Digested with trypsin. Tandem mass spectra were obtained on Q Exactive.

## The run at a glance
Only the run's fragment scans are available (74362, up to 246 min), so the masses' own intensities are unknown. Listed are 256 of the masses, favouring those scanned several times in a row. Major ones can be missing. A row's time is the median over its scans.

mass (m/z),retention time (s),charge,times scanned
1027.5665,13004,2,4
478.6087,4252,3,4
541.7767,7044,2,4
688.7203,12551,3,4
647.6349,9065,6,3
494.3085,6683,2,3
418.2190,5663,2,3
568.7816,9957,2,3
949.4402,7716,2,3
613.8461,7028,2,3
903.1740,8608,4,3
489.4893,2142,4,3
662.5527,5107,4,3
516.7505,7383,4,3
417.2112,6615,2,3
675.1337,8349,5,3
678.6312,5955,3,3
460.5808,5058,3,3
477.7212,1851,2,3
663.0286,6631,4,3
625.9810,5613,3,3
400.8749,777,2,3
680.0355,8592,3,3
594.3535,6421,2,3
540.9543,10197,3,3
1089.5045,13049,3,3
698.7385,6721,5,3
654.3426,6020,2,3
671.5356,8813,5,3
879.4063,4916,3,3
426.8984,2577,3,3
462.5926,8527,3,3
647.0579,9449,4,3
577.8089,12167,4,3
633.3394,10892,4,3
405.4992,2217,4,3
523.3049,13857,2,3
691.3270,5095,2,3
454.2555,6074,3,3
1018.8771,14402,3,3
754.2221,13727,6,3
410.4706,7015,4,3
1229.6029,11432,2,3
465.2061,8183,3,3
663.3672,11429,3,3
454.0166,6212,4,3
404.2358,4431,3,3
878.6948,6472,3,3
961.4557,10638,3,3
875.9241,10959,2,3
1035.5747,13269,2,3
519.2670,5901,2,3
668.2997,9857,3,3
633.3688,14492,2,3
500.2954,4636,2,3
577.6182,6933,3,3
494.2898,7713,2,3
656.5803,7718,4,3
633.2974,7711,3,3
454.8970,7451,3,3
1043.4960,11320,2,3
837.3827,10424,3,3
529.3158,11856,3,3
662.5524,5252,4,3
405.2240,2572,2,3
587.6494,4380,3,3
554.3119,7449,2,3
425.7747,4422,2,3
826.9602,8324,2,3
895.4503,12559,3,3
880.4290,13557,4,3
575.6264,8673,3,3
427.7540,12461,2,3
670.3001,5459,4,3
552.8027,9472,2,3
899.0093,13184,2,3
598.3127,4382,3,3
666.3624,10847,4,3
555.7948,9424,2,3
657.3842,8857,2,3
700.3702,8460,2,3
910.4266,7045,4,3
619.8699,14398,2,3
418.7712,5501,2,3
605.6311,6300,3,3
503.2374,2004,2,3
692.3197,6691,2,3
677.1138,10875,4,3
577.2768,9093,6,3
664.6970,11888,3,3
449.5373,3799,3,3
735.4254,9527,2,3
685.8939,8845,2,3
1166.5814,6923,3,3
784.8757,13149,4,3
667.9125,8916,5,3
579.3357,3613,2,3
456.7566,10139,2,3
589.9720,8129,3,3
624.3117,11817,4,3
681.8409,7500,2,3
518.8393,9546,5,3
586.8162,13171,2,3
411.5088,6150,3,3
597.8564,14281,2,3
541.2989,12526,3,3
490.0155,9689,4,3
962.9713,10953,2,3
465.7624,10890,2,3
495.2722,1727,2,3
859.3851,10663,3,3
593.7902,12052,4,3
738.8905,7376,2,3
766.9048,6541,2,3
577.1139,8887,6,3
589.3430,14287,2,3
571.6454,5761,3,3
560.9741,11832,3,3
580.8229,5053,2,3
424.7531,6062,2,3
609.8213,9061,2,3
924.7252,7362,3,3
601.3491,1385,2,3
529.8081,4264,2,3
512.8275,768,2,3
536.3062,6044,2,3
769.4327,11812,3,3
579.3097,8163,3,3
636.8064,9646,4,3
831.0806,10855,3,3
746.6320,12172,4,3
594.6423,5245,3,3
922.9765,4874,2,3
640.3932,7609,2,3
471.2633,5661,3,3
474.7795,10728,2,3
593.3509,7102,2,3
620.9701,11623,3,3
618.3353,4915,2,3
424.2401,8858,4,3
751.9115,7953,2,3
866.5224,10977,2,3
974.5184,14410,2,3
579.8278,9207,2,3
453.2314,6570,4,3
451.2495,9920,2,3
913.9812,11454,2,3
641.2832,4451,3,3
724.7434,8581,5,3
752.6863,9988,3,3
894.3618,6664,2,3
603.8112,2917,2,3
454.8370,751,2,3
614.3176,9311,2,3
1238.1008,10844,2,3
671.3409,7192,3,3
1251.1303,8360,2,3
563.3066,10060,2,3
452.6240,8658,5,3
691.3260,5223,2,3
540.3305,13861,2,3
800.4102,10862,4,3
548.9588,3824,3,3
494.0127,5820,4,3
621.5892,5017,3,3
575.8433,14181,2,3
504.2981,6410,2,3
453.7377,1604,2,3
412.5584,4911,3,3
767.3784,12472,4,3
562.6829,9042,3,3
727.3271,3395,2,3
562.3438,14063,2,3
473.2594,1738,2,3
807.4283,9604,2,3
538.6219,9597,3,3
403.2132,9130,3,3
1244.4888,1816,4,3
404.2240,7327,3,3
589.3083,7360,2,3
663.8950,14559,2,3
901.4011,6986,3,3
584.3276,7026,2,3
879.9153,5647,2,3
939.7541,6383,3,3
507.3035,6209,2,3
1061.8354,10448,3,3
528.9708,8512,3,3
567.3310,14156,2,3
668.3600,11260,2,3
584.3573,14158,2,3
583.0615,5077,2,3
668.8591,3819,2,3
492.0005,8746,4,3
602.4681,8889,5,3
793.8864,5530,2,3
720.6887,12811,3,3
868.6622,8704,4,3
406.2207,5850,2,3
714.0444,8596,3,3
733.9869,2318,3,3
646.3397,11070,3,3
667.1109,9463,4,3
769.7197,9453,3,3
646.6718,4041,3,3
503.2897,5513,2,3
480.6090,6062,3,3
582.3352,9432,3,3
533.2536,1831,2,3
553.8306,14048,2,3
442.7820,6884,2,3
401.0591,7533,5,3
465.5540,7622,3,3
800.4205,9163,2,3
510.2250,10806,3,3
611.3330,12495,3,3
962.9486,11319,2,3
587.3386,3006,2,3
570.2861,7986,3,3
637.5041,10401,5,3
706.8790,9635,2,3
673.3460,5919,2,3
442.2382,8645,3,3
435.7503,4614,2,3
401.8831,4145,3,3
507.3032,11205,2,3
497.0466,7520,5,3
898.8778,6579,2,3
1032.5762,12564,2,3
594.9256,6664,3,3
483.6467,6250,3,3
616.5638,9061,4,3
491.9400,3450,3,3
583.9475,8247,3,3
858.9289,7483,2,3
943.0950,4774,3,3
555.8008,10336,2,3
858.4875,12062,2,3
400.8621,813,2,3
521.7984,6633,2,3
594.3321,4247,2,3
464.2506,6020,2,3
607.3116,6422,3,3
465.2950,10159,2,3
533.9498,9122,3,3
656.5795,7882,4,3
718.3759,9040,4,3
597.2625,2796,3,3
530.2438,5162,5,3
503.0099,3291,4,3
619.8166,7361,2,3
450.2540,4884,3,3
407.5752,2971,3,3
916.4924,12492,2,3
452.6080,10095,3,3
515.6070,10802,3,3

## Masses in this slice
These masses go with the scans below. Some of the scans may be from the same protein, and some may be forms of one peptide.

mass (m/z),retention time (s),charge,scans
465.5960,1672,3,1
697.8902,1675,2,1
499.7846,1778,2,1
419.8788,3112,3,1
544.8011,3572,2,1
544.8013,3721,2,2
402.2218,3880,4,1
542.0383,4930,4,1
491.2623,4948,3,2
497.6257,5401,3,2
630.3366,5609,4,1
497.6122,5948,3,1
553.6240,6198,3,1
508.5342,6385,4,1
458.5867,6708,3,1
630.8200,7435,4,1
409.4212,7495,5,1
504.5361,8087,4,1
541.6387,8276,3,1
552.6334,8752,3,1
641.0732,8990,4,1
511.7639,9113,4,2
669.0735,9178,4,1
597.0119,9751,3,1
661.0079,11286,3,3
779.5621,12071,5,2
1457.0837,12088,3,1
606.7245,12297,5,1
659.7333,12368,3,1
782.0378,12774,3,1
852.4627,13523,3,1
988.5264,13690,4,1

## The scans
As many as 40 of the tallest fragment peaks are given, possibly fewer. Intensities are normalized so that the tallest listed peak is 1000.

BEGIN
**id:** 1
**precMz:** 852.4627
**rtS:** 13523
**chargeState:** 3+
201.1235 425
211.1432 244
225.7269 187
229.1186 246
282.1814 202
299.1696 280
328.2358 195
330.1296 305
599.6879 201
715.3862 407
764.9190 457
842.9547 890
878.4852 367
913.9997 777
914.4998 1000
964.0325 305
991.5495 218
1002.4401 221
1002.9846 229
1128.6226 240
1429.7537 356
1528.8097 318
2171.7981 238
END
Ranked matches:
1. LSVEEAVAAGVVGGEIQEKLLSAER via the M+1 peak	90%
Fragment annotation:
| m/z | ion |
|---|---|
| 914.50 | y18²⁺ M+1 |
| 842.95 | y16²⁺ |
| 914.00 | y18²⁺ |
| 764.92 | y14²⁺ |
| 201.12 | b2 |
| 715.39 | y13²⁺ |
| 878.49 | y17²⁺ |
| 1429.75 | y13 |
| 1528.81 | y14 |
| 330.13 | internal EEA |
| 299.17 | internal VAAG |
| 229.12 | internal VE |
| 282.18 | b3-H2O |

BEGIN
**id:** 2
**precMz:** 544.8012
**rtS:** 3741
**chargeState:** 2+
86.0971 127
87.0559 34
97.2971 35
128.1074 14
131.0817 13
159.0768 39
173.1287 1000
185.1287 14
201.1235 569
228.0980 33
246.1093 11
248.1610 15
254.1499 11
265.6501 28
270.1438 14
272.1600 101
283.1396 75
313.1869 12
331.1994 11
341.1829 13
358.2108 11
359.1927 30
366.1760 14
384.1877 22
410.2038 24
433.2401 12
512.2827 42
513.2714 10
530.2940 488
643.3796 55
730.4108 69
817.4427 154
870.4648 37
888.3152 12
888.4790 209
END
Ranked matches:
1. SLASVLE(cam)GQK	30%
2. SLASVLEGQK(cam)	10%
3. something unlisted	60%
Same sequence; the site is what is uncertain.
Fragment annotation (best match):
| m/z | ion |
|---|---|
| 173.13 | a2 |
| 201.12 | b2 |
| 888.48 | y8 |
| 817.44 | y7 |
| 86.10 | L/I immonium |
| 272.16 | b3 |
| 730.41 | y6 |
| 159.08 | internal AS |
| 870.46 | y8-H2O |
| 359.19 | b4 |
| 185.13 | internal LA |
| 341.18 | b4-H2O |
| 131.08 | internal AS-CO |
| 331.20 | a4 |
| 254.15 | b3-H2O |

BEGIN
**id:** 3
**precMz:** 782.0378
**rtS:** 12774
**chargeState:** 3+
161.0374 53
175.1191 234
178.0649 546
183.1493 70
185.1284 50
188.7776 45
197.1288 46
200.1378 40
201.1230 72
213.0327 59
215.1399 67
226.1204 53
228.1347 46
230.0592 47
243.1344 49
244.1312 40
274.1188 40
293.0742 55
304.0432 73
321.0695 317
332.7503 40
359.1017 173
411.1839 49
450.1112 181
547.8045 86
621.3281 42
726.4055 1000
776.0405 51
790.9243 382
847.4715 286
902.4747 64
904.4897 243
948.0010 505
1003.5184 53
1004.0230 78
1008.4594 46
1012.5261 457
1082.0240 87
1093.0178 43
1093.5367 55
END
Ranked matches:
1. C(cam)C(cam)ESNLEPLFSGYIETLRR	99%
Fragment annotation:
| m/z | ion |
|---|---|
| 726.41 | y12²⁺ |
| 948.00 | y16²⁺ |
| 1012.53 | y17²⁺ |
| 790.92 | y13²⁺ |
| 321.07 | b2 |
| 847.47 | y14²⁺ |
| 904.49 | y15²⁺ |
| 175.12 | y1 |
| 450.11 | b3 |
| 547.80 | y9²⁺ |
| 1004.02 | y17-NH3²⁺ |
| 215.14 | internal TL |
| 293.07 | a2 |
| 1003.52 | y17-H2O²⁺ |
| 776.04 | p-H2O³⁺ |
| 243.13 | internal LE |
| 228.13 | internal NL |
| 197.13 | internal TL-H2O |
| 621.33 | y10²⁺ |
| 200.14 | internal NL-CO |

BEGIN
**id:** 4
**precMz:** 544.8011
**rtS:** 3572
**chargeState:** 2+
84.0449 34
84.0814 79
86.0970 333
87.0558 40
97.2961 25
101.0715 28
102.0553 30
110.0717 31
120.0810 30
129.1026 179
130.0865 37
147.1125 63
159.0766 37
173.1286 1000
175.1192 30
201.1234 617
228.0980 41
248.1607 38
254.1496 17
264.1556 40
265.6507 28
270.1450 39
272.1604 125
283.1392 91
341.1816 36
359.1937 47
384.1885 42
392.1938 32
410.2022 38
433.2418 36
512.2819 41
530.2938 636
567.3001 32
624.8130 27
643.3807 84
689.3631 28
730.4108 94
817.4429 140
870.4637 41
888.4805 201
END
Ranked matches:
1. SLASVLE(cam)GQK	35%
2. something unlisted	65%
Fragment annotation:
| m/z | ion |
|---|---|
| 173.13 | a2 |
| 201.12 | b2 |
| 86.10 | L/I immonium |
| 888.48 | y8 |
| 129.10 | y1-H2O |
| 817.44 | y7 |
| 272.16 | b3 |
| 730.41 | y6 |
| 84.08 | K-NH3 immonium |
| 147.11 | y1 |
| 359.19 | b4 |
| 870.46 | y8-H2O |
| 159.08 | internal AS |
| 130.09 | y1-NH3 |
| 341.18 | b4-H2O |
| 84.04 | Q-NH3 immonium |
| 101.07 | Q immonium |
| 254.15 | b3-H2O |

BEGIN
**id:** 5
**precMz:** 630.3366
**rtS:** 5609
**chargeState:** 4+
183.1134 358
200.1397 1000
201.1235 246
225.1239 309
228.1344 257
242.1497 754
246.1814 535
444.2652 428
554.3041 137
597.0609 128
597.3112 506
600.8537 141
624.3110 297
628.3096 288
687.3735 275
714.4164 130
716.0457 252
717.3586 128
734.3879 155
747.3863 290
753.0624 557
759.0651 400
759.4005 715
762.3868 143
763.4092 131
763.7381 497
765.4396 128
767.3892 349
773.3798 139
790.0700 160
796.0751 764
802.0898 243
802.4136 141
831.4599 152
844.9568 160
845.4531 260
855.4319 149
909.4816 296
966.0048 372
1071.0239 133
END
Ranked matches:
1. IQESKNQC(cam)TQVVQERESLLVK via the M+2 peak	90%
Fragment annotation:
| m/z | ion |
|---|---|
| 242.15 | b2 |
| 759.40 | y19³⁺ M+1 |
| 246.18 | y2 |
| 759.07 | y19³⁺ |
| 966.00 | y16²⁺ |
| 225.12 | b2-NH3 |
| 845.45 | y14²⁺ M+1 |
| 716.05 | y18³⁺ |
| 844.96 | y14²⁺ |
| 600.85 | y10²⁺ |
| 1071.02 | b18-NH3²⁺ |
| 714.42 | y12²⁺ |

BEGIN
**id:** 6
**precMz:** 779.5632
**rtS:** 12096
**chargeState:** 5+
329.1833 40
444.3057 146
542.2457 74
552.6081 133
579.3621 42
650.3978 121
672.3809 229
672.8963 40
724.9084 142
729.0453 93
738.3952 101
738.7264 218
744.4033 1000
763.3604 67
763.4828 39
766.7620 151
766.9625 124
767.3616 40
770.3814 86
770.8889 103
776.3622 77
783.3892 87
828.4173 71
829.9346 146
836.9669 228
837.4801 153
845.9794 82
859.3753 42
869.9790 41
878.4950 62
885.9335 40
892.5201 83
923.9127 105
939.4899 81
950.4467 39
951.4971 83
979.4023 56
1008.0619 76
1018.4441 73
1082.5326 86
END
Ranked matches: none found

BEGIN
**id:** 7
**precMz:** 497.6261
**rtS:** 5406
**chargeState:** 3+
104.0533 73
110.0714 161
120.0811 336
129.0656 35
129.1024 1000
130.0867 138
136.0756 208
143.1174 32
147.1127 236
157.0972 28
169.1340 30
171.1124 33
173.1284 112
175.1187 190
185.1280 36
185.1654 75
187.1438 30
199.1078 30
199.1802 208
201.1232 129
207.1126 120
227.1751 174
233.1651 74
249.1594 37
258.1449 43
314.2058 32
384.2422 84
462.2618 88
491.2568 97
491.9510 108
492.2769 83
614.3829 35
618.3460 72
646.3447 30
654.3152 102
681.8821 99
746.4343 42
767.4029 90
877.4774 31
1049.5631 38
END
Ranked matches:
1. KSLLATMKTELQK	99%
Fragment annotation:
| m/z | ion |
|---|---|
| 129.10 | y1-H2O |
| 147.11 | y1 |
| 130.09 | y1-NH3 |
| 491.95 | p-NH3³⁺ |
| 681.88 | y12²⁺ |
| 104.05 | M immonium |
| 618.35 | y5 |
| 258.14 | y2-NH3 |
| 746.43 | y6 |
| 1049.56 | y9 |
| 614.38 | b6 |
| 314.21 | internal SLL |
| 877.48 | y7 |
| 199.11 | b2-NH3 |

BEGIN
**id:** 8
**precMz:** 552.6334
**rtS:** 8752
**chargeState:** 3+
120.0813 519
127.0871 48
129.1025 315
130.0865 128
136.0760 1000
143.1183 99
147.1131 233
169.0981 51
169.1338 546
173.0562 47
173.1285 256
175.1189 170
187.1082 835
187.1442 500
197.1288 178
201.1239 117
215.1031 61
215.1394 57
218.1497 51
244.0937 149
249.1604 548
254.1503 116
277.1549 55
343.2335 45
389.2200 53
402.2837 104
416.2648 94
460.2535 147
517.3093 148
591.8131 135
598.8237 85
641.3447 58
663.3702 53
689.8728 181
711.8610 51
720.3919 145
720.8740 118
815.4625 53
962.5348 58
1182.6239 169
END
Ranked matches:
1. IYPVGYFTKENPVK via the M+1 peak	99%
Fragment annotation:
| m/z | ion |
|---|---|
| 136.08 | Y immonium |
| 249.16 | a2 |
| 169.13 | internal PV-CO |
| 120.08 | F immonium |
| 129.10 | y1-H2O |
| 147.11 | y1 |
| 689.87 | y12²⁺ |
| 197.13 | internal PV |
| 1182.62 | y10 |
| 244.09 | internal EN |
| 460.25 | y12³⁺ |
| 591.81 | y10²⁺ |
| 130.09 | y1-NH3 |
| 254.15 | internal PVG |
| 641.34 | y11²⁺ |
| 962.53 | y8 |
| 277.15 | b2 |
| 815.46 | y7 |
| 343.23 | y3 |

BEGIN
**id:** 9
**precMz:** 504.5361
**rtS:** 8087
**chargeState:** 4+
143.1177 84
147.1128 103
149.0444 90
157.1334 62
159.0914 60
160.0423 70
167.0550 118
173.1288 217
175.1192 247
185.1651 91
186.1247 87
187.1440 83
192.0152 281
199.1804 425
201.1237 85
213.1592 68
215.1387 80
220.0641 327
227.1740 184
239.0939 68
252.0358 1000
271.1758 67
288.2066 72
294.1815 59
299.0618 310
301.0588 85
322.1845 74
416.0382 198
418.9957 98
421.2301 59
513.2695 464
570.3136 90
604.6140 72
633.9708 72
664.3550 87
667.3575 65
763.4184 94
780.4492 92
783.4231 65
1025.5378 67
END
Ranked matches:
1. GKLSMFVLLPSHSKDNLK via the M+1 peak	80%
2. something unlisted	20%
Fragment annotation:
| m/z | ion |
|---|---|
| 513.27 | y9²⁺ |
| 147.11 | y1 |
| 763.42 | b7 |
| 664.36 | b6 |
| 186.12 | b2 |
| 1025.54 | y9 |
| 421.23 | y7²⁺ |

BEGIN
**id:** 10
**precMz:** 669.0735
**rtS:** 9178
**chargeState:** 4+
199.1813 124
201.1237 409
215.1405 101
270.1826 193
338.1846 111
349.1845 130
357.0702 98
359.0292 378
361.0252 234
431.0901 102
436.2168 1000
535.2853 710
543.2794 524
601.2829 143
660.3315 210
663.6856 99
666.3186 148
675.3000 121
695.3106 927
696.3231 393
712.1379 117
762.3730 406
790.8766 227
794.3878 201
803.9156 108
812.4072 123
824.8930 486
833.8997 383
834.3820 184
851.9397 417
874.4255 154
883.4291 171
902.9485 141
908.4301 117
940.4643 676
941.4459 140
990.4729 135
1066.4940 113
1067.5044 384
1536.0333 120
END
Ranked matches:
1. LLEGEEHRLC(cam)EGVGSVNVC(cam)VSSSR	90%
Fragment annotation:
| m/z | ion |
|---|---|
| 436.22 | y4 |
| 695.31 | y6 |
| 535.29 | y5 |
| 940.46 | b17²⁺ |
| 824.89 | b15-H2O²⁺ |
| 833.90 | b15²⁺ |
| 660.33 | b18³⁺ |
| 794.39 | y7 |
| 883.43 | b16²⁺ |
| 874.43 | b16-H2O²⁺ |
| 990.47 | y9-NH3 |
| 349.18 | y3 |
| 199.18 | a2 |
| 908.43 | y8 |
| 1066.49 | y19²⁺ |

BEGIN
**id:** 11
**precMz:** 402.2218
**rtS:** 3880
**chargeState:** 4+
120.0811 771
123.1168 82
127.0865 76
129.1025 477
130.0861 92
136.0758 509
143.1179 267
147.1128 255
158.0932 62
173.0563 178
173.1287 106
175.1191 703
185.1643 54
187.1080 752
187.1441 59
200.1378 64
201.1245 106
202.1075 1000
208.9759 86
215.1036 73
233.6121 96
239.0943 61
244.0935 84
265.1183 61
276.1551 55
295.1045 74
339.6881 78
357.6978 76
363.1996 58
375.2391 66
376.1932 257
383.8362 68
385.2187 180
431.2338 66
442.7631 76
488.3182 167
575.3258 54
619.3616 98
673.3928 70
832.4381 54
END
Ranked matches:
1. DRHGLVATHMLTVR	90%
Fragment annotation:
| m/z | ion |
|---|---|
| 175.12 | y1 |
| 488.32 | y4 |
| 619.36 | y5 |
| 233.61 | b4²⁺ |
| 339.69 | b6²⁺ |
| 375.24 | y3 |
| 158.09 | y1-NH3 |
| 832.44 | b8-H2O |

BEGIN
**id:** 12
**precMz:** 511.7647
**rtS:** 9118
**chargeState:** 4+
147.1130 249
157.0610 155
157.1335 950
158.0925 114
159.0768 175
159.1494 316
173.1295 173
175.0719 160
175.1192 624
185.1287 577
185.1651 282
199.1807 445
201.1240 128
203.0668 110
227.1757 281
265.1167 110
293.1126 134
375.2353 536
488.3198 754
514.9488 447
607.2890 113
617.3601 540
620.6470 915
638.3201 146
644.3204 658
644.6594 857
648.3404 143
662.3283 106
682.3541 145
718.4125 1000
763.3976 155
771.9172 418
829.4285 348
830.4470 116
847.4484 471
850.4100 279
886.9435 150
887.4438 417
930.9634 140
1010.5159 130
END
Ranked matches:
1. LASDDFRTKYETELSLR	99%
Fragment annotation:
| m/z | ion |
|---|---|
| 718.41 | y6 |
| 157.13 | a2 |
| 620.65 | y15³⁺ |
| 644.66 | y16³⁺ M+1 |
| 488.32 | y4 |
| 644.32 | y16³⁺ |
| 175.12 | y1 |
| 185.13 | b2 |
| 617.36 | y5 |
| 375.24 | y3 |
| 847.45 | y7 |
| 514.95 | y12³⁺ |
| 771.92 | y12²⁺ |
| 829.43 | y13²⁺ |
| 159.08 | internal AS |
| 173.13 | internal LS-CO |
| 175.07 | internal SD-CO |
| 763.40 | y12-NH3²⁺ |
| 886.94 | y14²⁺ |
| 293.11 | internal YE |
| 1010.52 | y8 |
| 201.12 | internal LS |
| 158.09 | y1-NH3 |
| 203.07 | internal SD |
| 265.12 | internal YE-CO |

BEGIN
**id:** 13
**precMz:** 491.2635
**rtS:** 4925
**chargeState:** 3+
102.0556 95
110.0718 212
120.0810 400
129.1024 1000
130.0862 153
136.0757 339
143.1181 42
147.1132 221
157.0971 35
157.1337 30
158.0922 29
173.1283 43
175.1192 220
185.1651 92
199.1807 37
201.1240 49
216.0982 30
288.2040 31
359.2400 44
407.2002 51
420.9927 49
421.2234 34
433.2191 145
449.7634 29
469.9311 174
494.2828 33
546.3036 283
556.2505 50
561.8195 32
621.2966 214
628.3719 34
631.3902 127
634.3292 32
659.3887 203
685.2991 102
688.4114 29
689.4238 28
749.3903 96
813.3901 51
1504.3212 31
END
Ranked matches:
1. RFEIIKEAYM(ox)R	99%
Fragment annotation:
| m/z | ion |
|---|---|
| 120.08 | F immonium |
| 136.08 | Y immonium |
| 546.30 | b4 |
| 175.12 | y1 |
| 621.30 | y5-CH4SO |
| 659.39 | b5 |
| 469.93 | p-CH4SO³⁺ |
| 433.22 | b3 |
| 631.39 | a5 |
| 685.30 | y5 |
| 749.39 | y6-CH4SO |
| 102.06 | E immonium |
| 813.39 | y6 |
| 407.20 | y6²⁺ |
| 556.25 | y4 |
| 494.28 | b8²⁺ |
| 158.09 | y1-NH3 |
| 449.76 | b7-H2O²⁺ |

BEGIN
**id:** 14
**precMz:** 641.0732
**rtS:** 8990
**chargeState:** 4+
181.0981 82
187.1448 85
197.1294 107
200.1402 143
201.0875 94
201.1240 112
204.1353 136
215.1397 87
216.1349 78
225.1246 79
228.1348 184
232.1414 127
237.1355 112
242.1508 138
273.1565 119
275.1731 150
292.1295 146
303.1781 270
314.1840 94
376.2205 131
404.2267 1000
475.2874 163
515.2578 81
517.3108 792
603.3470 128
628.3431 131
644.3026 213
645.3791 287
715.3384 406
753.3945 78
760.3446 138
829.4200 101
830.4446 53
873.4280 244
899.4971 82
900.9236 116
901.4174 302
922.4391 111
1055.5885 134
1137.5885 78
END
Ranked matches:
1. SRAEAEAWYQTKYEELQVTAGK via the M+3 peak	90%
Fragment annotation:
| m/z | ion |
|---|---|
| 715.34 | b7 |
| 901.42 | b8 |
| 873.43 | a8 |
| 644.30 | b6 |
| 475.29 | y5 |
| 275.17 | y3 |
| 204.14 | y2 |
| 376.22 | y4 |
| 603.35 | y6 |
| 829.42 | y14²⁺ |
| 515.26 | b5 |
| 1137.59 | y10 |

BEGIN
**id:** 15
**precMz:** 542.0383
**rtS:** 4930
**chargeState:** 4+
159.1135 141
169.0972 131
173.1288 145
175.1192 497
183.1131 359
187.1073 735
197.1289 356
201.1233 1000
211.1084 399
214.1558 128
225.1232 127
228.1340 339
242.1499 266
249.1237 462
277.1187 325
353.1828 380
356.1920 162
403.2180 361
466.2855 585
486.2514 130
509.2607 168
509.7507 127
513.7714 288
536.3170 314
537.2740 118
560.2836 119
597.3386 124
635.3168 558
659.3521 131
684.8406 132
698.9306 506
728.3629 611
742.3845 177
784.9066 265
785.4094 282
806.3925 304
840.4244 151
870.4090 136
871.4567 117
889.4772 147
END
Ranked matches:
1. VQQLQISVDQHGDNLKNTK	90%
Fragment annotation:
| m/z | ion |
|---|---|
| 728.36 | y13²⁺ |
| 635.32 | y11²⁺ |
| 211.11 | b2-NH3 |
| 228.13 | b2 |
| 513.77 | y9²⁺ |
| 785.41 | y14²⁺ M+1 |
| 784.91 | y14²⁺ |
| 356.19 | b3 |
| 840.42 | y15-NH3²⁺ |
| 889.48 | y8 |
| 684.84 | y12²⁺ |
| 597.34 | b5 |
| 871.46 | y8-H2O |

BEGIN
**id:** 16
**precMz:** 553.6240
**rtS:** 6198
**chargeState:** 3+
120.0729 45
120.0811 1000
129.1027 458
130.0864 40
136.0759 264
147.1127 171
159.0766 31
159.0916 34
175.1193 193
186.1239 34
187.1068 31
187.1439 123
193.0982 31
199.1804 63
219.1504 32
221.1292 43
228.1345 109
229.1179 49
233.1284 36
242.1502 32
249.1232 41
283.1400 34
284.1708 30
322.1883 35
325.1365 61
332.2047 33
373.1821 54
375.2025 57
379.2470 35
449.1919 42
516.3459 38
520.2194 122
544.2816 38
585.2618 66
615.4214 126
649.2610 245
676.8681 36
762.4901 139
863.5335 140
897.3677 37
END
Ranked matches:
1. RTDM(ox)EFTFVQLKK	99%
Fragment annotation:
| m/z | ion |
|---|---|
| 120.08 | F immonium |
| 129.10 | y1-H2O |
| 649.26 | b5 |
| 147.11 | y1 |
| 863.53 | y7 |
| 762.49 | y6 |
| 615.42 | y5 |
| 520.22 | b4 |
| 228.13 | internal VQ |
| 585.26 | b5-CH4SO |
| 325.14 | b5²⁺ |
| 375.20 | internal FVQ |
| 373.18 | b3 |
| 221.13 | internal FT-CO |
| 449.19 | b7²⁺ |
| 249.12 | internal FT |
| 130.09 | y1-NH3 |
| 516.35 | y4 |
| 897.37 | b7 |
| 242.15 | internal QL |

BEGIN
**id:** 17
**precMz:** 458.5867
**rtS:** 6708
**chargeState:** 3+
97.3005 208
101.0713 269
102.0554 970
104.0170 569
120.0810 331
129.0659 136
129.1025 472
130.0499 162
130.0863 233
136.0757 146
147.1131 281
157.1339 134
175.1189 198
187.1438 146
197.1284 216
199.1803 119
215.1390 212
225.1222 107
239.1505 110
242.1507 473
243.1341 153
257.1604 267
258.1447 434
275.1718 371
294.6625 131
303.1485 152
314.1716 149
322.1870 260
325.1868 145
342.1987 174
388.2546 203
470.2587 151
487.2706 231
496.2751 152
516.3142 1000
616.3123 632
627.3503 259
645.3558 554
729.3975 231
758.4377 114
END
Ranked matches:
1. C(cam)K(me)LAELEGALQK	90%
Fragment annotation:
| m/z | ion |
|---|---|
| 516.31 | y5 |
| 102.06 | E immonium |
| 616.31 | b5 |
| 645.36 | y6 |
| 242.15 | internal LQ |
| 129.10 | y1-H2O |
| 258.14 | y2-NH3 |
| 275.17 | y2 |
| 147.11 | y1 |
| 101.07 | Q immonium |
| 257.16 | y2-H2O |
| 627.35 | y6-H2O |
| 130.09 | y1-NH3 |
| 487.27 | b4 |
| 729.40 | b6 |
| 215.14 | internal EL-CO |
| 388.25 | y3 |
| 243.13 | internal EL |
| 303.15 | b2 |
| 314.17 | internal LAE |
| 129.07 | internal GA |
| 758.44 | y7 |
| 225.12 | internal EL-H2O |

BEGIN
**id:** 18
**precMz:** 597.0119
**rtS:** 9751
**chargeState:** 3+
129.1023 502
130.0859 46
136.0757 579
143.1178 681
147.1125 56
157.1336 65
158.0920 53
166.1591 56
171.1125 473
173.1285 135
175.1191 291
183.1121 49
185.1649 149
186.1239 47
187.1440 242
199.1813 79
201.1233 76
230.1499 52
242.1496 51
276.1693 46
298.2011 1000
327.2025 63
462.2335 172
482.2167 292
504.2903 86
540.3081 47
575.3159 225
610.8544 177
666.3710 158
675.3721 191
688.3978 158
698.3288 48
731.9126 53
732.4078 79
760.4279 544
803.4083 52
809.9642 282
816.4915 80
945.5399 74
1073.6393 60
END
Ranked matches:
1. GLVGIEFKEKLLSAER	99%
Fragment annotation:
| m/z | ion |
|---|---|
| 143.12 | a2 |
| 760.43 | y13²⁺ |
| 171.11 | b2 |
| 175.12 | y1 |
| 809.96 | y14²⁺ |
| 575.32 | y5 |
| 675.37 | y11²⁺ |
| 610.85 | y10²⁺ |
| 462.23 | y4 |
| 666.37 | y11-H2O²⁺ |
| 688.40 | y6 |
| 173.13 | internal LS-CO |
| 816.49 | y7 |
| 732.41 | y12²⁺ M+1 |
| 201.12 | internal LS |
| 945.54 | y8 |
| 327.20 | b4 |
| 1073.64 | y9 |
| 158.09 | y1-NH3 |
| 731.91 | y12²⁺ |
| 183.11 | internal LS-H2O |
| 540.31 | y14³⁺ |
| 276.17 | internal FK |

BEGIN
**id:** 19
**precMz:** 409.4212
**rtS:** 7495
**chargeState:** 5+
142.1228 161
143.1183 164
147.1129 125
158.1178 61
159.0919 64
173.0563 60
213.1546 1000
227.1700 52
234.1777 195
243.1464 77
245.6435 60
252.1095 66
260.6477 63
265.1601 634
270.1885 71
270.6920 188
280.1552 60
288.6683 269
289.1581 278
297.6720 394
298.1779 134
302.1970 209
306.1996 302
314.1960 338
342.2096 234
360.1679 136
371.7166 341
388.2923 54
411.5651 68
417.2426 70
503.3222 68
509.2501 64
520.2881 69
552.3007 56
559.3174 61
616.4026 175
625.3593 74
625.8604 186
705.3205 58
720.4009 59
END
Ranked matches:
1. GIHNSIGDYRWQLDKIK	90%
Fragment annotation:
| m/z | ion |
|---|---|
| 616.40 | y5 |
| 143.12 | a2 |
| 147.11 | y1 |
| 625.36 | y9²⁺ |
| 417.24 | y9³⁺ |
| 503.32 | y4 |
| 509.25 | b5 |
| 159.09 | W immonium |
| 388.29 | y3 |

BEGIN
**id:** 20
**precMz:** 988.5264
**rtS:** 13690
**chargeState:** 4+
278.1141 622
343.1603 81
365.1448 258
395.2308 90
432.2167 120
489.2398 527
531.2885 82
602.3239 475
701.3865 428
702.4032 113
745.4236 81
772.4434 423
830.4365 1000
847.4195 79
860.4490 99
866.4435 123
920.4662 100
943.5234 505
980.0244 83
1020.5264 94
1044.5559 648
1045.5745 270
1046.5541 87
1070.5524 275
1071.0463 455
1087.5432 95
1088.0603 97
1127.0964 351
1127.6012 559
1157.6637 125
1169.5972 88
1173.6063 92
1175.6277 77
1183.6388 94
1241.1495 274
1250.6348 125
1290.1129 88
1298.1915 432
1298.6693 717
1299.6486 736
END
Ranked matches:
1. ITAVC(cam)KVPDESEVVVERDIILDNPTLTLEVLNEAR via the M+1 peak	85%
2. something unlisted	15%
Fragment annotation:
| m/z | ion |
|---|---|
| 830.44 | y7 |
| 1044.56 | y9 |
| 1127.60 | b20²⁺ M+1 |
| 489.24 | y4 |
| 943.52 | y8 |
| 602.32 | y5 |
| 1071.05 | b19²⁺ M+1 |
| 1298.19 | b23²⁺ |
| 701.39 | y6 |
| 772.44 | b7 |
| 1127.10 | b20²⁺ |
| 1070.55 | b19²⁺ |
| 1241.15 | b22²⁺ |
| 1157.66 | y10 |
| 1183.64 | b21²⁺ |
| 343.16 | internal LDN |

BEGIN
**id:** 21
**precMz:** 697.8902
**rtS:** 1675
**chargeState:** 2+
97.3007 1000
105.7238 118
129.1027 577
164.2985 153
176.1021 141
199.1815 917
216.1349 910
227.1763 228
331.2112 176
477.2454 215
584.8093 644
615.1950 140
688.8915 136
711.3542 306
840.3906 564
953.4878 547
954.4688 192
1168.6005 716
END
Ranked matches:
1. IISKIENHEGVR	90%
Fragment annotation:
| m/z | ion |
|---|---|
| 199.18 | a2 |
| 216.13 | internal SK |
| 1168.60 | y10 |
| 584.81 | y10²⁺ |
| 840.39 | y7 |
| 953.49 | y8 |
| 711.35 | y6 |
| 227.18 | b2 |
| 477.25 | y8²⁺ |
| 331.21 | y3 |
| 688.89 | p-H2O²⁺ |

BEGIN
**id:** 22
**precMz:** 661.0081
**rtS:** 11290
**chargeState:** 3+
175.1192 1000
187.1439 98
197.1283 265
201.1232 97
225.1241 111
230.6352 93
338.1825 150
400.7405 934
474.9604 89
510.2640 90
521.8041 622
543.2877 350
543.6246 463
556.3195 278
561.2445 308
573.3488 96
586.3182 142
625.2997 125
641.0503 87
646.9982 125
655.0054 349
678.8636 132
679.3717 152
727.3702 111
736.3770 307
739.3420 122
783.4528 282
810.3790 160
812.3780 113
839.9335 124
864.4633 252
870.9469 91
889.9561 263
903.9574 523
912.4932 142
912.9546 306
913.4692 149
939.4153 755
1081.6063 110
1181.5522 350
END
Ranked matches:
1. (pyro)-QLERDNAELENLIRER	99%
Fragment annotation:
| m/z | ion |
|---|---|
| 175.12 | y1 |
| 400.74 | y6²⁺ |
| 939.42 | b8 |
| 521.80 | y8²⁺ |
| 903.96 | b15²⁺ |
| 543.62 | y13³⁺ M+1 |
| 1181.55 | b10 |
| 543.29 | y13³⁺ |
| 655.01 | p-H2O³⁺ |
| 736.38 | y12²⁺ |
| 783.45 | y6-NH3 |
| 556.32 | y4-NH3 |
| 197.13 | a2 |
| 810.38 | b7 |
| 912.49 | y7-NH3 |
| 586.32 | y9²⁺ |
| 678.86 | y11²⁺ |
| 625.30 | b5 |
| 739.34 | b6 |
| 727.37 | y12-H2O²⁺ |
| 225.12 | b2 |
| 573.35 | y4 |
| 230.64 | y3²⁺ |
| 510.26 | b4 |

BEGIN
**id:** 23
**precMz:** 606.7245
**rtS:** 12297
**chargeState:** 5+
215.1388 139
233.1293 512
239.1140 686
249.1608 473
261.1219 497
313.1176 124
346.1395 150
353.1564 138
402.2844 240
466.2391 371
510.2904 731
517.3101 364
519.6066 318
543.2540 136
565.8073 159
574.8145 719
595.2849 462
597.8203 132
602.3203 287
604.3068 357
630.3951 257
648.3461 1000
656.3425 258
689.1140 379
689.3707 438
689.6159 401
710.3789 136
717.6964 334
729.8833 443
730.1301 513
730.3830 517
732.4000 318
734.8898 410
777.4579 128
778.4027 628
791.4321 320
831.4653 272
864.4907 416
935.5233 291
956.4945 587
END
Ranked matches:
1. LYEEEIRVLQSHISDTSVVVKLDNSR	60%
2. something unlisted	40%
Fragment annotation:
| m/z | ion |
|---|---|
| 249.16 | a2 |
| 604.31 | y5 |
| 732.40 | y6 |
| 831.47 | y7 |
| 710.38 | y13²⁺ |

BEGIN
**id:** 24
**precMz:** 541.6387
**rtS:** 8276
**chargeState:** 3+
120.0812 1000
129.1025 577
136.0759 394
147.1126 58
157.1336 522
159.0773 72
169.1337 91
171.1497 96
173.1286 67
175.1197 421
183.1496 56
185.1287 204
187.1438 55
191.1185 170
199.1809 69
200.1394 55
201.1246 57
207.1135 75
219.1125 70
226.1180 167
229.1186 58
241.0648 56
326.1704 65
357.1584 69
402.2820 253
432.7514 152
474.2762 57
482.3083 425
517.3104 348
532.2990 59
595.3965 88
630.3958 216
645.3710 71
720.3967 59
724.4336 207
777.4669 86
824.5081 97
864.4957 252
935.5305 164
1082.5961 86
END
Ranked matches:
1. ALNNKFASFIDKVR	99%
Fragment annotation:
| m/z | ion |
|---|---|
| 120.08 | F immonium |
| 157.13 | a2 |
| 175.12 | y1 |
| 517.31 | y4 |
| 402.28 | y3 |
| 864.50 | y7 |
| 630.40 | y5 |
| 185.13 | b2 |
| 191.12 | internal FA-CO |
| 935.53 | y8 |
| 432.75 | y7²⁺ |
| 1082.60 | y9 |
| 777.47 | y6 |
| 159.08 | internal AS |
| 219.11 | internal FA |
| 229.12 | internal ID |
| 201.12 | internal ID-CO |

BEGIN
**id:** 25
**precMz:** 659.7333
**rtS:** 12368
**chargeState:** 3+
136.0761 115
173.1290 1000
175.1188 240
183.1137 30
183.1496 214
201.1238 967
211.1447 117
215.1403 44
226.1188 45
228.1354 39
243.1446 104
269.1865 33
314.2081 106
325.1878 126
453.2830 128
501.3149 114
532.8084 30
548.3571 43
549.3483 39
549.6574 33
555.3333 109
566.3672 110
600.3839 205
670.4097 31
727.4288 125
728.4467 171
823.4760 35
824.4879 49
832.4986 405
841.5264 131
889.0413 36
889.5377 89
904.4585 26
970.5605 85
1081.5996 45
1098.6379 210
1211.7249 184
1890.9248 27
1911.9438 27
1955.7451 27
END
Ranked matches:
1. TVIPINKLQELQVNLVR	99%
Fragment annotation:
| m/z | ion |
|---|---|
| 173.13 | a2 |
| 201.12 | b2 |
| 832.50 | y14²⁺ |
| 175.12 | y1 |
| 183.15 | internal IP-CO |
| 1098.64 | y9 |
| 600.38 | y5 |
| 728.45 | y6 |
| 841.53 | y7 |
| 453.28 | internal PINK |
| 325.19 | internal PIN |
| 727.43 | y12²⁺ |
| 211.14 | internal IP |
| 501.31 | y4 |
| 566.37 | internal PINKL |
| 555.33 | y14³⁺ |
| 314.21 | b3 |
| 243.14 | internal NK |
| 1081.60 | y9-NH3 |
| 228.14 | internal IN |
| 889.04 | y15²⁺ |
| 670.41 | y11²⁺ |
| 183.11 | b2-H2O |

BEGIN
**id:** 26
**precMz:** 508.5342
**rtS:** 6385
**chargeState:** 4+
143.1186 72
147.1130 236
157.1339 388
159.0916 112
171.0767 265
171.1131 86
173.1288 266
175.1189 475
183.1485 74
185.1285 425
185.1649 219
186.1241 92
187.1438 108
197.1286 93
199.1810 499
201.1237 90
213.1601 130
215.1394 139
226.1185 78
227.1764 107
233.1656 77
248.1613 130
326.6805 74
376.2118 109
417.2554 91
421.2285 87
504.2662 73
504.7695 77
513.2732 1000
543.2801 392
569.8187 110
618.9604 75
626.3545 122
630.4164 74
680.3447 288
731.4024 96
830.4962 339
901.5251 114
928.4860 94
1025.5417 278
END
Ranked matches:
1. GKLSM(ox)FVLLPSHSKDNLK via the M+1 peak	90%
Fragment annotation:
| m/z | ion |
|---|---|
| 513.27 | y9²⁺ |
| 680.34 | b6 |
| 1025.54 | y9 |
| 147.11 | y1 |
| 626.35 | y11²⁺ |
| 569.82 | y10²⁺ |
| 928.49 | y8 |
| 186.12 | b2 |
| 421.23 | y7²⁺ |
| 504.77 | y9-H2O²⁺ M+1 |
| 504.27 | y9-H2O²⁺ |

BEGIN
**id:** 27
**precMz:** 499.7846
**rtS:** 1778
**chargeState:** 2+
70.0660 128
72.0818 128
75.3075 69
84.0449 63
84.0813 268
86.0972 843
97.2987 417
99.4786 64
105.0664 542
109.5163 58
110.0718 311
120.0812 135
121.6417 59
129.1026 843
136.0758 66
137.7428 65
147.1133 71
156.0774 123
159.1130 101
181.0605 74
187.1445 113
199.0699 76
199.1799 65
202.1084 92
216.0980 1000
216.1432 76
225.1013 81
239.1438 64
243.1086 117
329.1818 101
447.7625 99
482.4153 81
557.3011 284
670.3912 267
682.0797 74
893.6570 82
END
Ranked matches:
1. SQILSVKSH	98%
Fragment annotation:
| m/z | ion |
|---|---|
| 216.10 | b2 |
| 86.10 | L/I immonium |
| 110.07 | H immonium |
| 557.30 | y5 |
| 84.08 | K-NH3 immonium |
| 670.39 | y6 |
| 72.08 | V immonium |
| 156.08 | y1 |
| 243.11 | y2 |
| 329.18 | b3 |
| 447.76 | y8-NH3²⁺ |
| 225.10 | y2-H2O |
| 199.07 | b2-NH3 |
| 84.04 | Q-NH3 immonium |

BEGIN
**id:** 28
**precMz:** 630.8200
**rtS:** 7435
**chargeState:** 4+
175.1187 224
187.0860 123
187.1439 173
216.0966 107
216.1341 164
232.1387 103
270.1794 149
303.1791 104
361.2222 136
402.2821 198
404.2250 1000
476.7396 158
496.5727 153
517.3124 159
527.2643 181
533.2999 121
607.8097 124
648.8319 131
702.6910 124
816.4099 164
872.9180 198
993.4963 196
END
Ranked matches:
1. QGARGGC(cam)ITLISSEGYVSSKYAGR via the M+3 peak	60%
2. something unlisted	40%
Fragment annotation:
| m/z | ion |
|---|---|
| 175.12 | y1 |
| 527.26 | b6 |
| 607.81 | b12²⁺ |
| 303.18 | y3 |
| 232.14 | y2 |

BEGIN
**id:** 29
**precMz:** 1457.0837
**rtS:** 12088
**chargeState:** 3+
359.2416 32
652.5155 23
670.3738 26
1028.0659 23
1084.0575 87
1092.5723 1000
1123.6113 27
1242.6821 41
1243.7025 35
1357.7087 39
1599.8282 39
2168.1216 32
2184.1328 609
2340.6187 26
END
Ranked matches:
1. HSITLGWGKPVYDGGAPIIGYVVEMRPKIADASPDEGWKR via the M+3 peak	55%
2. something unlisted	45%
Fragment annotation:
| m/z | ion |
|---|---|
| 1092.57 | y19²⁺ |
| 2184.13 | y19 |
| 1084.06 | y19-NH3²⁺ |
| 670.37 | b12²⁺ |

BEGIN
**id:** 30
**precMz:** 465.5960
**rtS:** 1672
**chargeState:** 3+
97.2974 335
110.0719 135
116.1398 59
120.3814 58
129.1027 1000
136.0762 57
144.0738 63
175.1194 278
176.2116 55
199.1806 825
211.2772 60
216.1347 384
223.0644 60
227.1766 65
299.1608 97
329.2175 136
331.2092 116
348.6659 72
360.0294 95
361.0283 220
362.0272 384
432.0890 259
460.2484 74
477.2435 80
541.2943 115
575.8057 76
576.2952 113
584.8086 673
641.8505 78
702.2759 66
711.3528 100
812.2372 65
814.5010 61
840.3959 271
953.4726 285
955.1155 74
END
Same neutral mass as scan 21, in a different charge state and at about the same time. Shared peaks include that scan's b2, y3, y6, y7, y8, y8²⁺ and y10²⁺.
Ranked matches:
1. IISKIENHEGVR	99%
Fragment annotation:
| m/z | ion |
|---|---|
| 199.18 | a2 |
| 584.81 | y10²⁺ |
| 216.13 | internal SK |
| 953.47 | y8 |
| 175.12 | y1 |
| 840.40 | y7 |
| 329.22 | internal ISK |
| 110.07 | H immonium |
| 331.21 | y3 |
| 541.29 | y9²⁺ |
| 576.30 | y10-NH3²⁺ |
| 711.35 | y6 |
| 299.16 | y5²⁺ |
| 477.24 | y8²⁺ |
| 575.81 | y10-H2O²⁺ |
| 460.25 | y4 |
| 227.18 | b2 |

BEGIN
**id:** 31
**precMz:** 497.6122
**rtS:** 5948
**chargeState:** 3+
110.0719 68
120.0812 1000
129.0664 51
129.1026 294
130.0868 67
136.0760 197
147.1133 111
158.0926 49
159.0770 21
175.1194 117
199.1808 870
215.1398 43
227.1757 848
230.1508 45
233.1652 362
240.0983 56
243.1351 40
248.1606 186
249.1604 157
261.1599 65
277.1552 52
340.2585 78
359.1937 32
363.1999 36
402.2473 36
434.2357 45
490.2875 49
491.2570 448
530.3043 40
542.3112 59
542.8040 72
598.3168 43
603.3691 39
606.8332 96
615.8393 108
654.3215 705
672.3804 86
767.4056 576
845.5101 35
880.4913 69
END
Ranked matches:
1. FLEQQNKLLETK	99%
Fragment annotation:
| m/z | ion |
|---|---|
| 120.08 | F immonium |
| 233.17 | a2 |
| 129.10 | y1-H2O |
| 248.16 | y2 |
| 147.11 | y1 |
| 615.84 | y10²⁺ |
| 606.83 | y10-H2O²⁺ |
| 672.38 | y11²⁺ |
| 542.80 | y9-NH3²⁺ |
| 130.09 | y1-NH3 |
| 261.16 | b2 |
| 542.31 | y9-H2O²⁺ |
| 490.29 | y4 |
| 230.15 | y2-H2O |
| 603.37 | y5 |
| 845.51 | y7 |
| 359.19 | y3-H2O |

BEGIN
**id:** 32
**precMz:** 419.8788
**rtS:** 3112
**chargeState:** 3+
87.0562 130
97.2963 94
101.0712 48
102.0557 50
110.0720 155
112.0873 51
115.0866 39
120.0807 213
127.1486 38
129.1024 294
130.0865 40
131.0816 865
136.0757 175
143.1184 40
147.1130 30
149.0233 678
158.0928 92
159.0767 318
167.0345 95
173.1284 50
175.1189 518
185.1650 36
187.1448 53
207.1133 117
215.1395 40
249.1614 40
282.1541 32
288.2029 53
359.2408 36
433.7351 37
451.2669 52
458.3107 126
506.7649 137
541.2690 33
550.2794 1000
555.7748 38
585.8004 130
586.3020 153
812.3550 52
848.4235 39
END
Ranked matches:
1. SASFREEYIR	99%
Fragment annotation:
| m/z | ion |
|---|---|
| 550.28 | y8²⁺ |
| 131.08 | a2 |
| 175.12 | y1 |
| 159.08 | b2 |
| 120.08 | F immonium |
| 136.08 | Y immonium |
| 586.30 | y9²⁺ M+1 |
| 506.76 | y7²⁺ |
| 585.80 | y9²⁺ |
| 158.09 | y1-NH3 |
| 288.20 | y2 |
| 451.27 | y3 |
| 112.09 | R-NH3 immonium |
| 102.06 | E immonium |
| 848.42 | y6-NH3 |

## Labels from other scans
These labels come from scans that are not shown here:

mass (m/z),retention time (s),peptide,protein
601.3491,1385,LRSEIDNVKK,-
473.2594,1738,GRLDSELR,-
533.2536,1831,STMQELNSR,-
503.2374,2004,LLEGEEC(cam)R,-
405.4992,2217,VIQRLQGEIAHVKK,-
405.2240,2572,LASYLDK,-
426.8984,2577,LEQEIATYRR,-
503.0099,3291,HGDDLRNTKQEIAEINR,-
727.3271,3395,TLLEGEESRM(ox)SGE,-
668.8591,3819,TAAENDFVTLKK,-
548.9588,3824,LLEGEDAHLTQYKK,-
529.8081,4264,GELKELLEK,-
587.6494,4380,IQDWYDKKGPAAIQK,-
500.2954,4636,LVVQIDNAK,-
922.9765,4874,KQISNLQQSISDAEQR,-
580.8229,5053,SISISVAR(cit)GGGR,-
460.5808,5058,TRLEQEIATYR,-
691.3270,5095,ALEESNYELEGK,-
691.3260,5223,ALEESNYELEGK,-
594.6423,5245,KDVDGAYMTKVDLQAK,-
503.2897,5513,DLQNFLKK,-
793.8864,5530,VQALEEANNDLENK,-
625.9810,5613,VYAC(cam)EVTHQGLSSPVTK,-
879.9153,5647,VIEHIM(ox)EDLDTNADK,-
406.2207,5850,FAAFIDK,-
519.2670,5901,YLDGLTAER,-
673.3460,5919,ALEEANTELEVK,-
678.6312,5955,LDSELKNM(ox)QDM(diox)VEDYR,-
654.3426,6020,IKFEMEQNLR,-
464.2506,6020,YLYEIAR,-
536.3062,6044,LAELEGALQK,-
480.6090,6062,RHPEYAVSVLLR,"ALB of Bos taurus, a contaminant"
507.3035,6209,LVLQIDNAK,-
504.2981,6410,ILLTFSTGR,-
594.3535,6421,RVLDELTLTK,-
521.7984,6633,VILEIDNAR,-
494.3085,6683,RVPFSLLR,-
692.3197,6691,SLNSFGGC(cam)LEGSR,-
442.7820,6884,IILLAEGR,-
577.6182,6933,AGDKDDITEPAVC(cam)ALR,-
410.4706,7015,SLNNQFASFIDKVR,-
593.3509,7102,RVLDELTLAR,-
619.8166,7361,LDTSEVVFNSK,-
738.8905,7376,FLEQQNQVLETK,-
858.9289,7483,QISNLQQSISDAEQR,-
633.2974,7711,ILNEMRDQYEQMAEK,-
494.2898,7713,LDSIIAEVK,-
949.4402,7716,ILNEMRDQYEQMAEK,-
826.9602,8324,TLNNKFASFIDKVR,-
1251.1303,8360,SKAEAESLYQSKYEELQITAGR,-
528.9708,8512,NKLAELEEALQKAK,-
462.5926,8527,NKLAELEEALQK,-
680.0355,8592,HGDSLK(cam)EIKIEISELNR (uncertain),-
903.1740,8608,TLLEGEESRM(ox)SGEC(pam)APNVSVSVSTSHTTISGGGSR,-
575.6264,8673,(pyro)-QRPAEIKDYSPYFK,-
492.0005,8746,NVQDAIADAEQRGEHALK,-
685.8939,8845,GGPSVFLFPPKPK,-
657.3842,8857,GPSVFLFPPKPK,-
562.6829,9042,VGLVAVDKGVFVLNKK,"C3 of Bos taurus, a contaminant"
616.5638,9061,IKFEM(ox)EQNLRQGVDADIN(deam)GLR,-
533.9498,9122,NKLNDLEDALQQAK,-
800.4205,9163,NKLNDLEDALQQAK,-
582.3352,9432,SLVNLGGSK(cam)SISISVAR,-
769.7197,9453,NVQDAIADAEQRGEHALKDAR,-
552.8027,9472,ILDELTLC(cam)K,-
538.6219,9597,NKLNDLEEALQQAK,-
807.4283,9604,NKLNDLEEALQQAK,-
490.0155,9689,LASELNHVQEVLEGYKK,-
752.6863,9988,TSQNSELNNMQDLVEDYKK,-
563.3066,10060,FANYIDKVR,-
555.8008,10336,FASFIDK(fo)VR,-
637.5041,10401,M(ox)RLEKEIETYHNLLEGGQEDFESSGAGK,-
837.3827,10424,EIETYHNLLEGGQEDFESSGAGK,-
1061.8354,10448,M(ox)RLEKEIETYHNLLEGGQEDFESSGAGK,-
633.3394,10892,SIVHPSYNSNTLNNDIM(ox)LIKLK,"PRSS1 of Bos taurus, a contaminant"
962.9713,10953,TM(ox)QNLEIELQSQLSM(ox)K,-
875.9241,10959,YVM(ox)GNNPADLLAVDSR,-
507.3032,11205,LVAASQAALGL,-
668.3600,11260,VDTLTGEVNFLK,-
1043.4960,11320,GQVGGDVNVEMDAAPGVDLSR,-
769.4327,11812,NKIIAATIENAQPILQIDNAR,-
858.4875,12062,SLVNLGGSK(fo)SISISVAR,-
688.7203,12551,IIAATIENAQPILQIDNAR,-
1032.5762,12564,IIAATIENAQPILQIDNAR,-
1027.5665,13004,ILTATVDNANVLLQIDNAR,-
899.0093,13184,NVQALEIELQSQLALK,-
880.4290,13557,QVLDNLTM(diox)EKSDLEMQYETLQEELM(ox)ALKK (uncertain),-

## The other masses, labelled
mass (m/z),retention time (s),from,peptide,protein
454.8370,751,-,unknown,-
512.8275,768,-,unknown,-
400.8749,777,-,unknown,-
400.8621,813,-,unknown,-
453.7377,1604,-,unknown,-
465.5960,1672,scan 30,IISKIENHEGVR,-
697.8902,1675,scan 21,IISKIENHEGVR,-
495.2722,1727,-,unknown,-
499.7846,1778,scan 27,SQILSVKSH,-
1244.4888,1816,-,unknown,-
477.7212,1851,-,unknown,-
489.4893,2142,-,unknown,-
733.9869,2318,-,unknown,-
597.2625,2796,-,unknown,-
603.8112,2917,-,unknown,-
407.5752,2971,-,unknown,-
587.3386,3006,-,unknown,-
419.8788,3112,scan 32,SASFREEYIR,-
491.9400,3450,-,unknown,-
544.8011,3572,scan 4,SLASVLE(cam)GQK (only a guess),-
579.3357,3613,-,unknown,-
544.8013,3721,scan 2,SLASVLE(cam)GQK (only a guess),-
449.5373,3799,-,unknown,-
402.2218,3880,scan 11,DRHGLVATHMLTVR,-
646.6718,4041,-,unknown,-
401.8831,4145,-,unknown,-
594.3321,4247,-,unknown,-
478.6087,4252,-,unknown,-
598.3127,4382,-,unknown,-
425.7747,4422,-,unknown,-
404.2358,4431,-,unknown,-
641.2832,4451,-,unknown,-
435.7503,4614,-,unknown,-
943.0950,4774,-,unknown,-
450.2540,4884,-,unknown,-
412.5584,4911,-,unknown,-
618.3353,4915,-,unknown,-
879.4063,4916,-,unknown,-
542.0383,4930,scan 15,VQQLQISVDQHGDNLKNTK,-
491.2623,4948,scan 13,RFEIIKEAYM(ox)R,-
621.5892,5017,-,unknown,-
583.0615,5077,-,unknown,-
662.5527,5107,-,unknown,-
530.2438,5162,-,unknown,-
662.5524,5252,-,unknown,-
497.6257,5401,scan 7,KSLLATMKTELQK,-
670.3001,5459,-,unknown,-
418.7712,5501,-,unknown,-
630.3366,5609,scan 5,IQESKNQC(cam)TQVVQERESLLVK via the M+2 peak,-
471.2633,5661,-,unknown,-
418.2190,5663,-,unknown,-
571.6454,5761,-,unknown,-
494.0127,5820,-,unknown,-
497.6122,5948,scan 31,FLEQQNKLLETK,-
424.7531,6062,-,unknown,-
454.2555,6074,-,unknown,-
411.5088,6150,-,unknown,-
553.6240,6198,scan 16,RTDM(ox)EFTFVQLKK,-
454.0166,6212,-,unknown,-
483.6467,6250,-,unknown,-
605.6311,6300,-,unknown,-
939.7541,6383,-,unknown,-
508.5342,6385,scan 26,GKLSM(ox)FVLLPSHSKDNLK via the M+1 peak,-
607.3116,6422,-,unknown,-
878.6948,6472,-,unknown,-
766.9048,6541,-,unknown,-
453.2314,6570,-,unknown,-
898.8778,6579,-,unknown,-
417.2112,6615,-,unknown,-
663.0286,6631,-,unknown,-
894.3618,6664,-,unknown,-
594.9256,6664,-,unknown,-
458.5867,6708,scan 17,C(cam)K(me)LAELEGALQK,-
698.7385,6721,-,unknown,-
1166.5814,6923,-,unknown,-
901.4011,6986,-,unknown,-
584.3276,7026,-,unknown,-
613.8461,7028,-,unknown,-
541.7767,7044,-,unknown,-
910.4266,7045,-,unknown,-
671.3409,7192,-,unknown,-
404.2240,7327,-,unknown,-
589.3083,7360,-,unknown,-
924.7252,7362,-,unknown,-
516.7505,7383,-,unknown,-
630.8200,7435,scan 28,QGARGGC(cam)ITLISSEGYVSSKYAGR via the M+3 peak (uncertain),-
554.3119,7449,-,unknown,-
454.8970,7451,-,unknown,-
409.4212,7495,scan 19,GIHNSIGDYRWQLDKIK,-
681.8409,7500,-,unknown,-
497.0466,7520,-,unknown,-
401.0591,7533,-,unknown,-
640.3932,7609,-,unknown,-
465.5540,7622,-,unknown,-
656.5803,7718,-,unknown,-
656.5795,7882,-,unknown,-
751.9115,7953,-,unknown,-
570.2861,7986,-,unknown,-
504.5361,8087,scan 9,GKLSMFVLLPSHSKDNLK via the M+1 peak (uncertain),-
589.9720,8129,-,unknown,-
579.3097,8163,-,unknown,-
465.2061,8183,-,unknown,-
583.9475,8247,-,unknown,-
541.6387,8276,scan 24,ALNNKFASFIDKVR,-
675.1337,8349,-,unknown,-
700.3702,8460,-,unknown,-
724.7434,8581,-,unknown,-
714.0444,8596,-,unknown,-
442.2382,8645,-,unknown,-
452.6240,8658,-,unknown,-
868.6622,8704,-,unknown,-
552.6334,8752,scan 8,IYPVGYFTKENPVK via the M+1 peak,-
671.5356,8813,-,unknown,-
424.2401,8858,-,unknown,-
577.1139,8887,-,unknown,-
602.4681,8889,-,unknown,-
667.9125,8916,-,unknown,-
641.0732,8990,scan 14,SRAEAEAWYQTKYEELQVTAGK via the M+3 peak,-
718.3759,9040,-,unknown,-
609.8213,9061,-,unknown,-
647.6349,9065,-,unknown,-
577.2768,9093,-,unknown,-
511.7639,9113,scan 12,LASDDFRTKYETELSLR,-
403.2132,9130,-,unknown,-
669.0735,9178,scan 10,LLEGEEHRLC(cam)EGVGSVNVC(cam)VSSSR,-
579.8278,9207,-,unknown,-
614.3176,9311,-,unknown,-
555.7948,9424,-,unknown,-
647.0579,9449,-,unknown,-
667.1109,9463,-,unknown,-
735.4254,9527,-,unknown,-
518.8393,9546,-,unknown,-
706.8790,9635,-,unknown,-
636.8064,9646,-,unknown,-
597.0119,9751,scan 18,GLVGIEFKEKLLSAER,-
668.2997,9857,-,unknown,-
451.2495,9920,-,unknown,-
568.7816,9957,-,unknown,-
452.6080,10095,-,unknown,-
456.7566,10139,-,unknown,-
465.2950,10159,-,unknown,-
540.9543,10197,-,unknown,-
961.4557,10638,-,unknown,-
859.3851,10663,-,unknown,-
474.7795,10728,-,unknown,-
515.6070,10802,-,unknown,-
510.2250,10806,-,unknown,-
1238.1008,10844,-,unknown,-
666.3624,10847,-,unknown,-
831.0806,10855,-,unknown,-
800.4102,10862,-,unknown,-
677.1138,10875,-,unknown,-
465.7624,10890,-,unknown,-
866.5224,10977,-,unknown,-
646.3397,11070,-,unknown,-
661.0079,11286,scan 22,(pyro)-QLERDNAELENLIRER,-
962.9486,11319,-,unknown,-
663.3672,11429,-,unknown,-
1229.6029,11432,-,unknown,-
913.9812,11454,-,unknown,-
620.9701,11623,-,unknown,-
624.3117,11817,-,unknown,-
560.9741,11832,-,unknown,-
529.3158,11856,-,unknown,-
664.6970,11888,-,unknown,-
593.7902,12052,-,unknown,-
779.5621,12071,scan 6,unknown,-
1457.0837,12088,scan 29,HSITLGWGKPVYDGGAPIIGYVVEMRPKIADASPDEGWKR via the M+3 peak (uncertain),-
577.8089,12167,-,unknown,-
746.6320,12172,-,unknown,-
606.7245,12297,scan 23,LYEEEIRVLQSHISDTSVVVKLDNSR (uncertain),-
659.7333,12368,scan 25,TVIPINKLQELQVNLVR,-
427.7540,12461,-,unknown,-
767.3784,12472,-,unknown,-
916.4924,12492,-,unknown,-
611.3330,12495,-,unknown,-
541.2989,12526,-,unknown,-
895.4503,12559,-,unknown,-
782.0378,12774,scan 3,C(cam)C(cam)ESNLEPLFSGYIETLRR,-
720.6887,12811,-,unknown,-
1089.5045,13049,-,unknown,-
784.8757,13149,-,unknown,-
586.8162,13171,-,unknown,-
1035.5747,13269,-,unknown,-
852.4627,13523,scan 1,LSVEEAVAAGVVGGEIQEKLLSAER via the M+1 peak,-
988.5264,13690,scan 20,ITAVC(cam)KVPDESEVVVERDIILDNPTLTLEVLNEAR via the M+1 peak,-
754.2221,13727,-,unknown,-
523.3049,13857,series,"likely an ethoxylated polymer, one of a series 44.026 Da apart in neutral mass",-
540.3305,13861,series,"likely an ethoxylated polymer, one of a series 44.026 Da apart in neutral mass",-
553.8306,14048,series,"likely an ethoxylated polymer, one of a series 44.026 Da apart in neutral mass",-
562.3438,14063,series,"likely an ethoxylated polymer, one of a series 44.026 Da apart in neutral mass",-
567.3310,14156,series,"likely an ethoxylated polymer, one of a series 44.026 Da apart in neutral mass",-
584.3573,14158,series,"likely an ethoxylated polymer, one of a series 44.026 Da apart in neutral mass",-
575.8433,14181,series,"likely an ethoxylated polymer, one of a series 44.026 Da apart in neutral mass",-
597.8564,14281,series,"likely an ethoxylated polymer, one of a series 44.026 Da apart in neutral mass",-
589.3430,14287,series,"likely an ethoxylated polymer, one of a series 44.026 Da apart in neutral mass",-
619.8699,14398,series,"likely an ethoxylated polymer, one of a series 44.026 Da apart in neutral mass",-
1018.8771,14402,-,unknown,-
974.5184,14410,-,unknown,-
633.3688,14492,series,"likely an ethoxylated polymer, one of a series 44.026 Da apart in neutral mass",-
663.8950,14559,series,"likely an ethoxylated polymer, one of a series 44.026 Da apart in neutral mass",-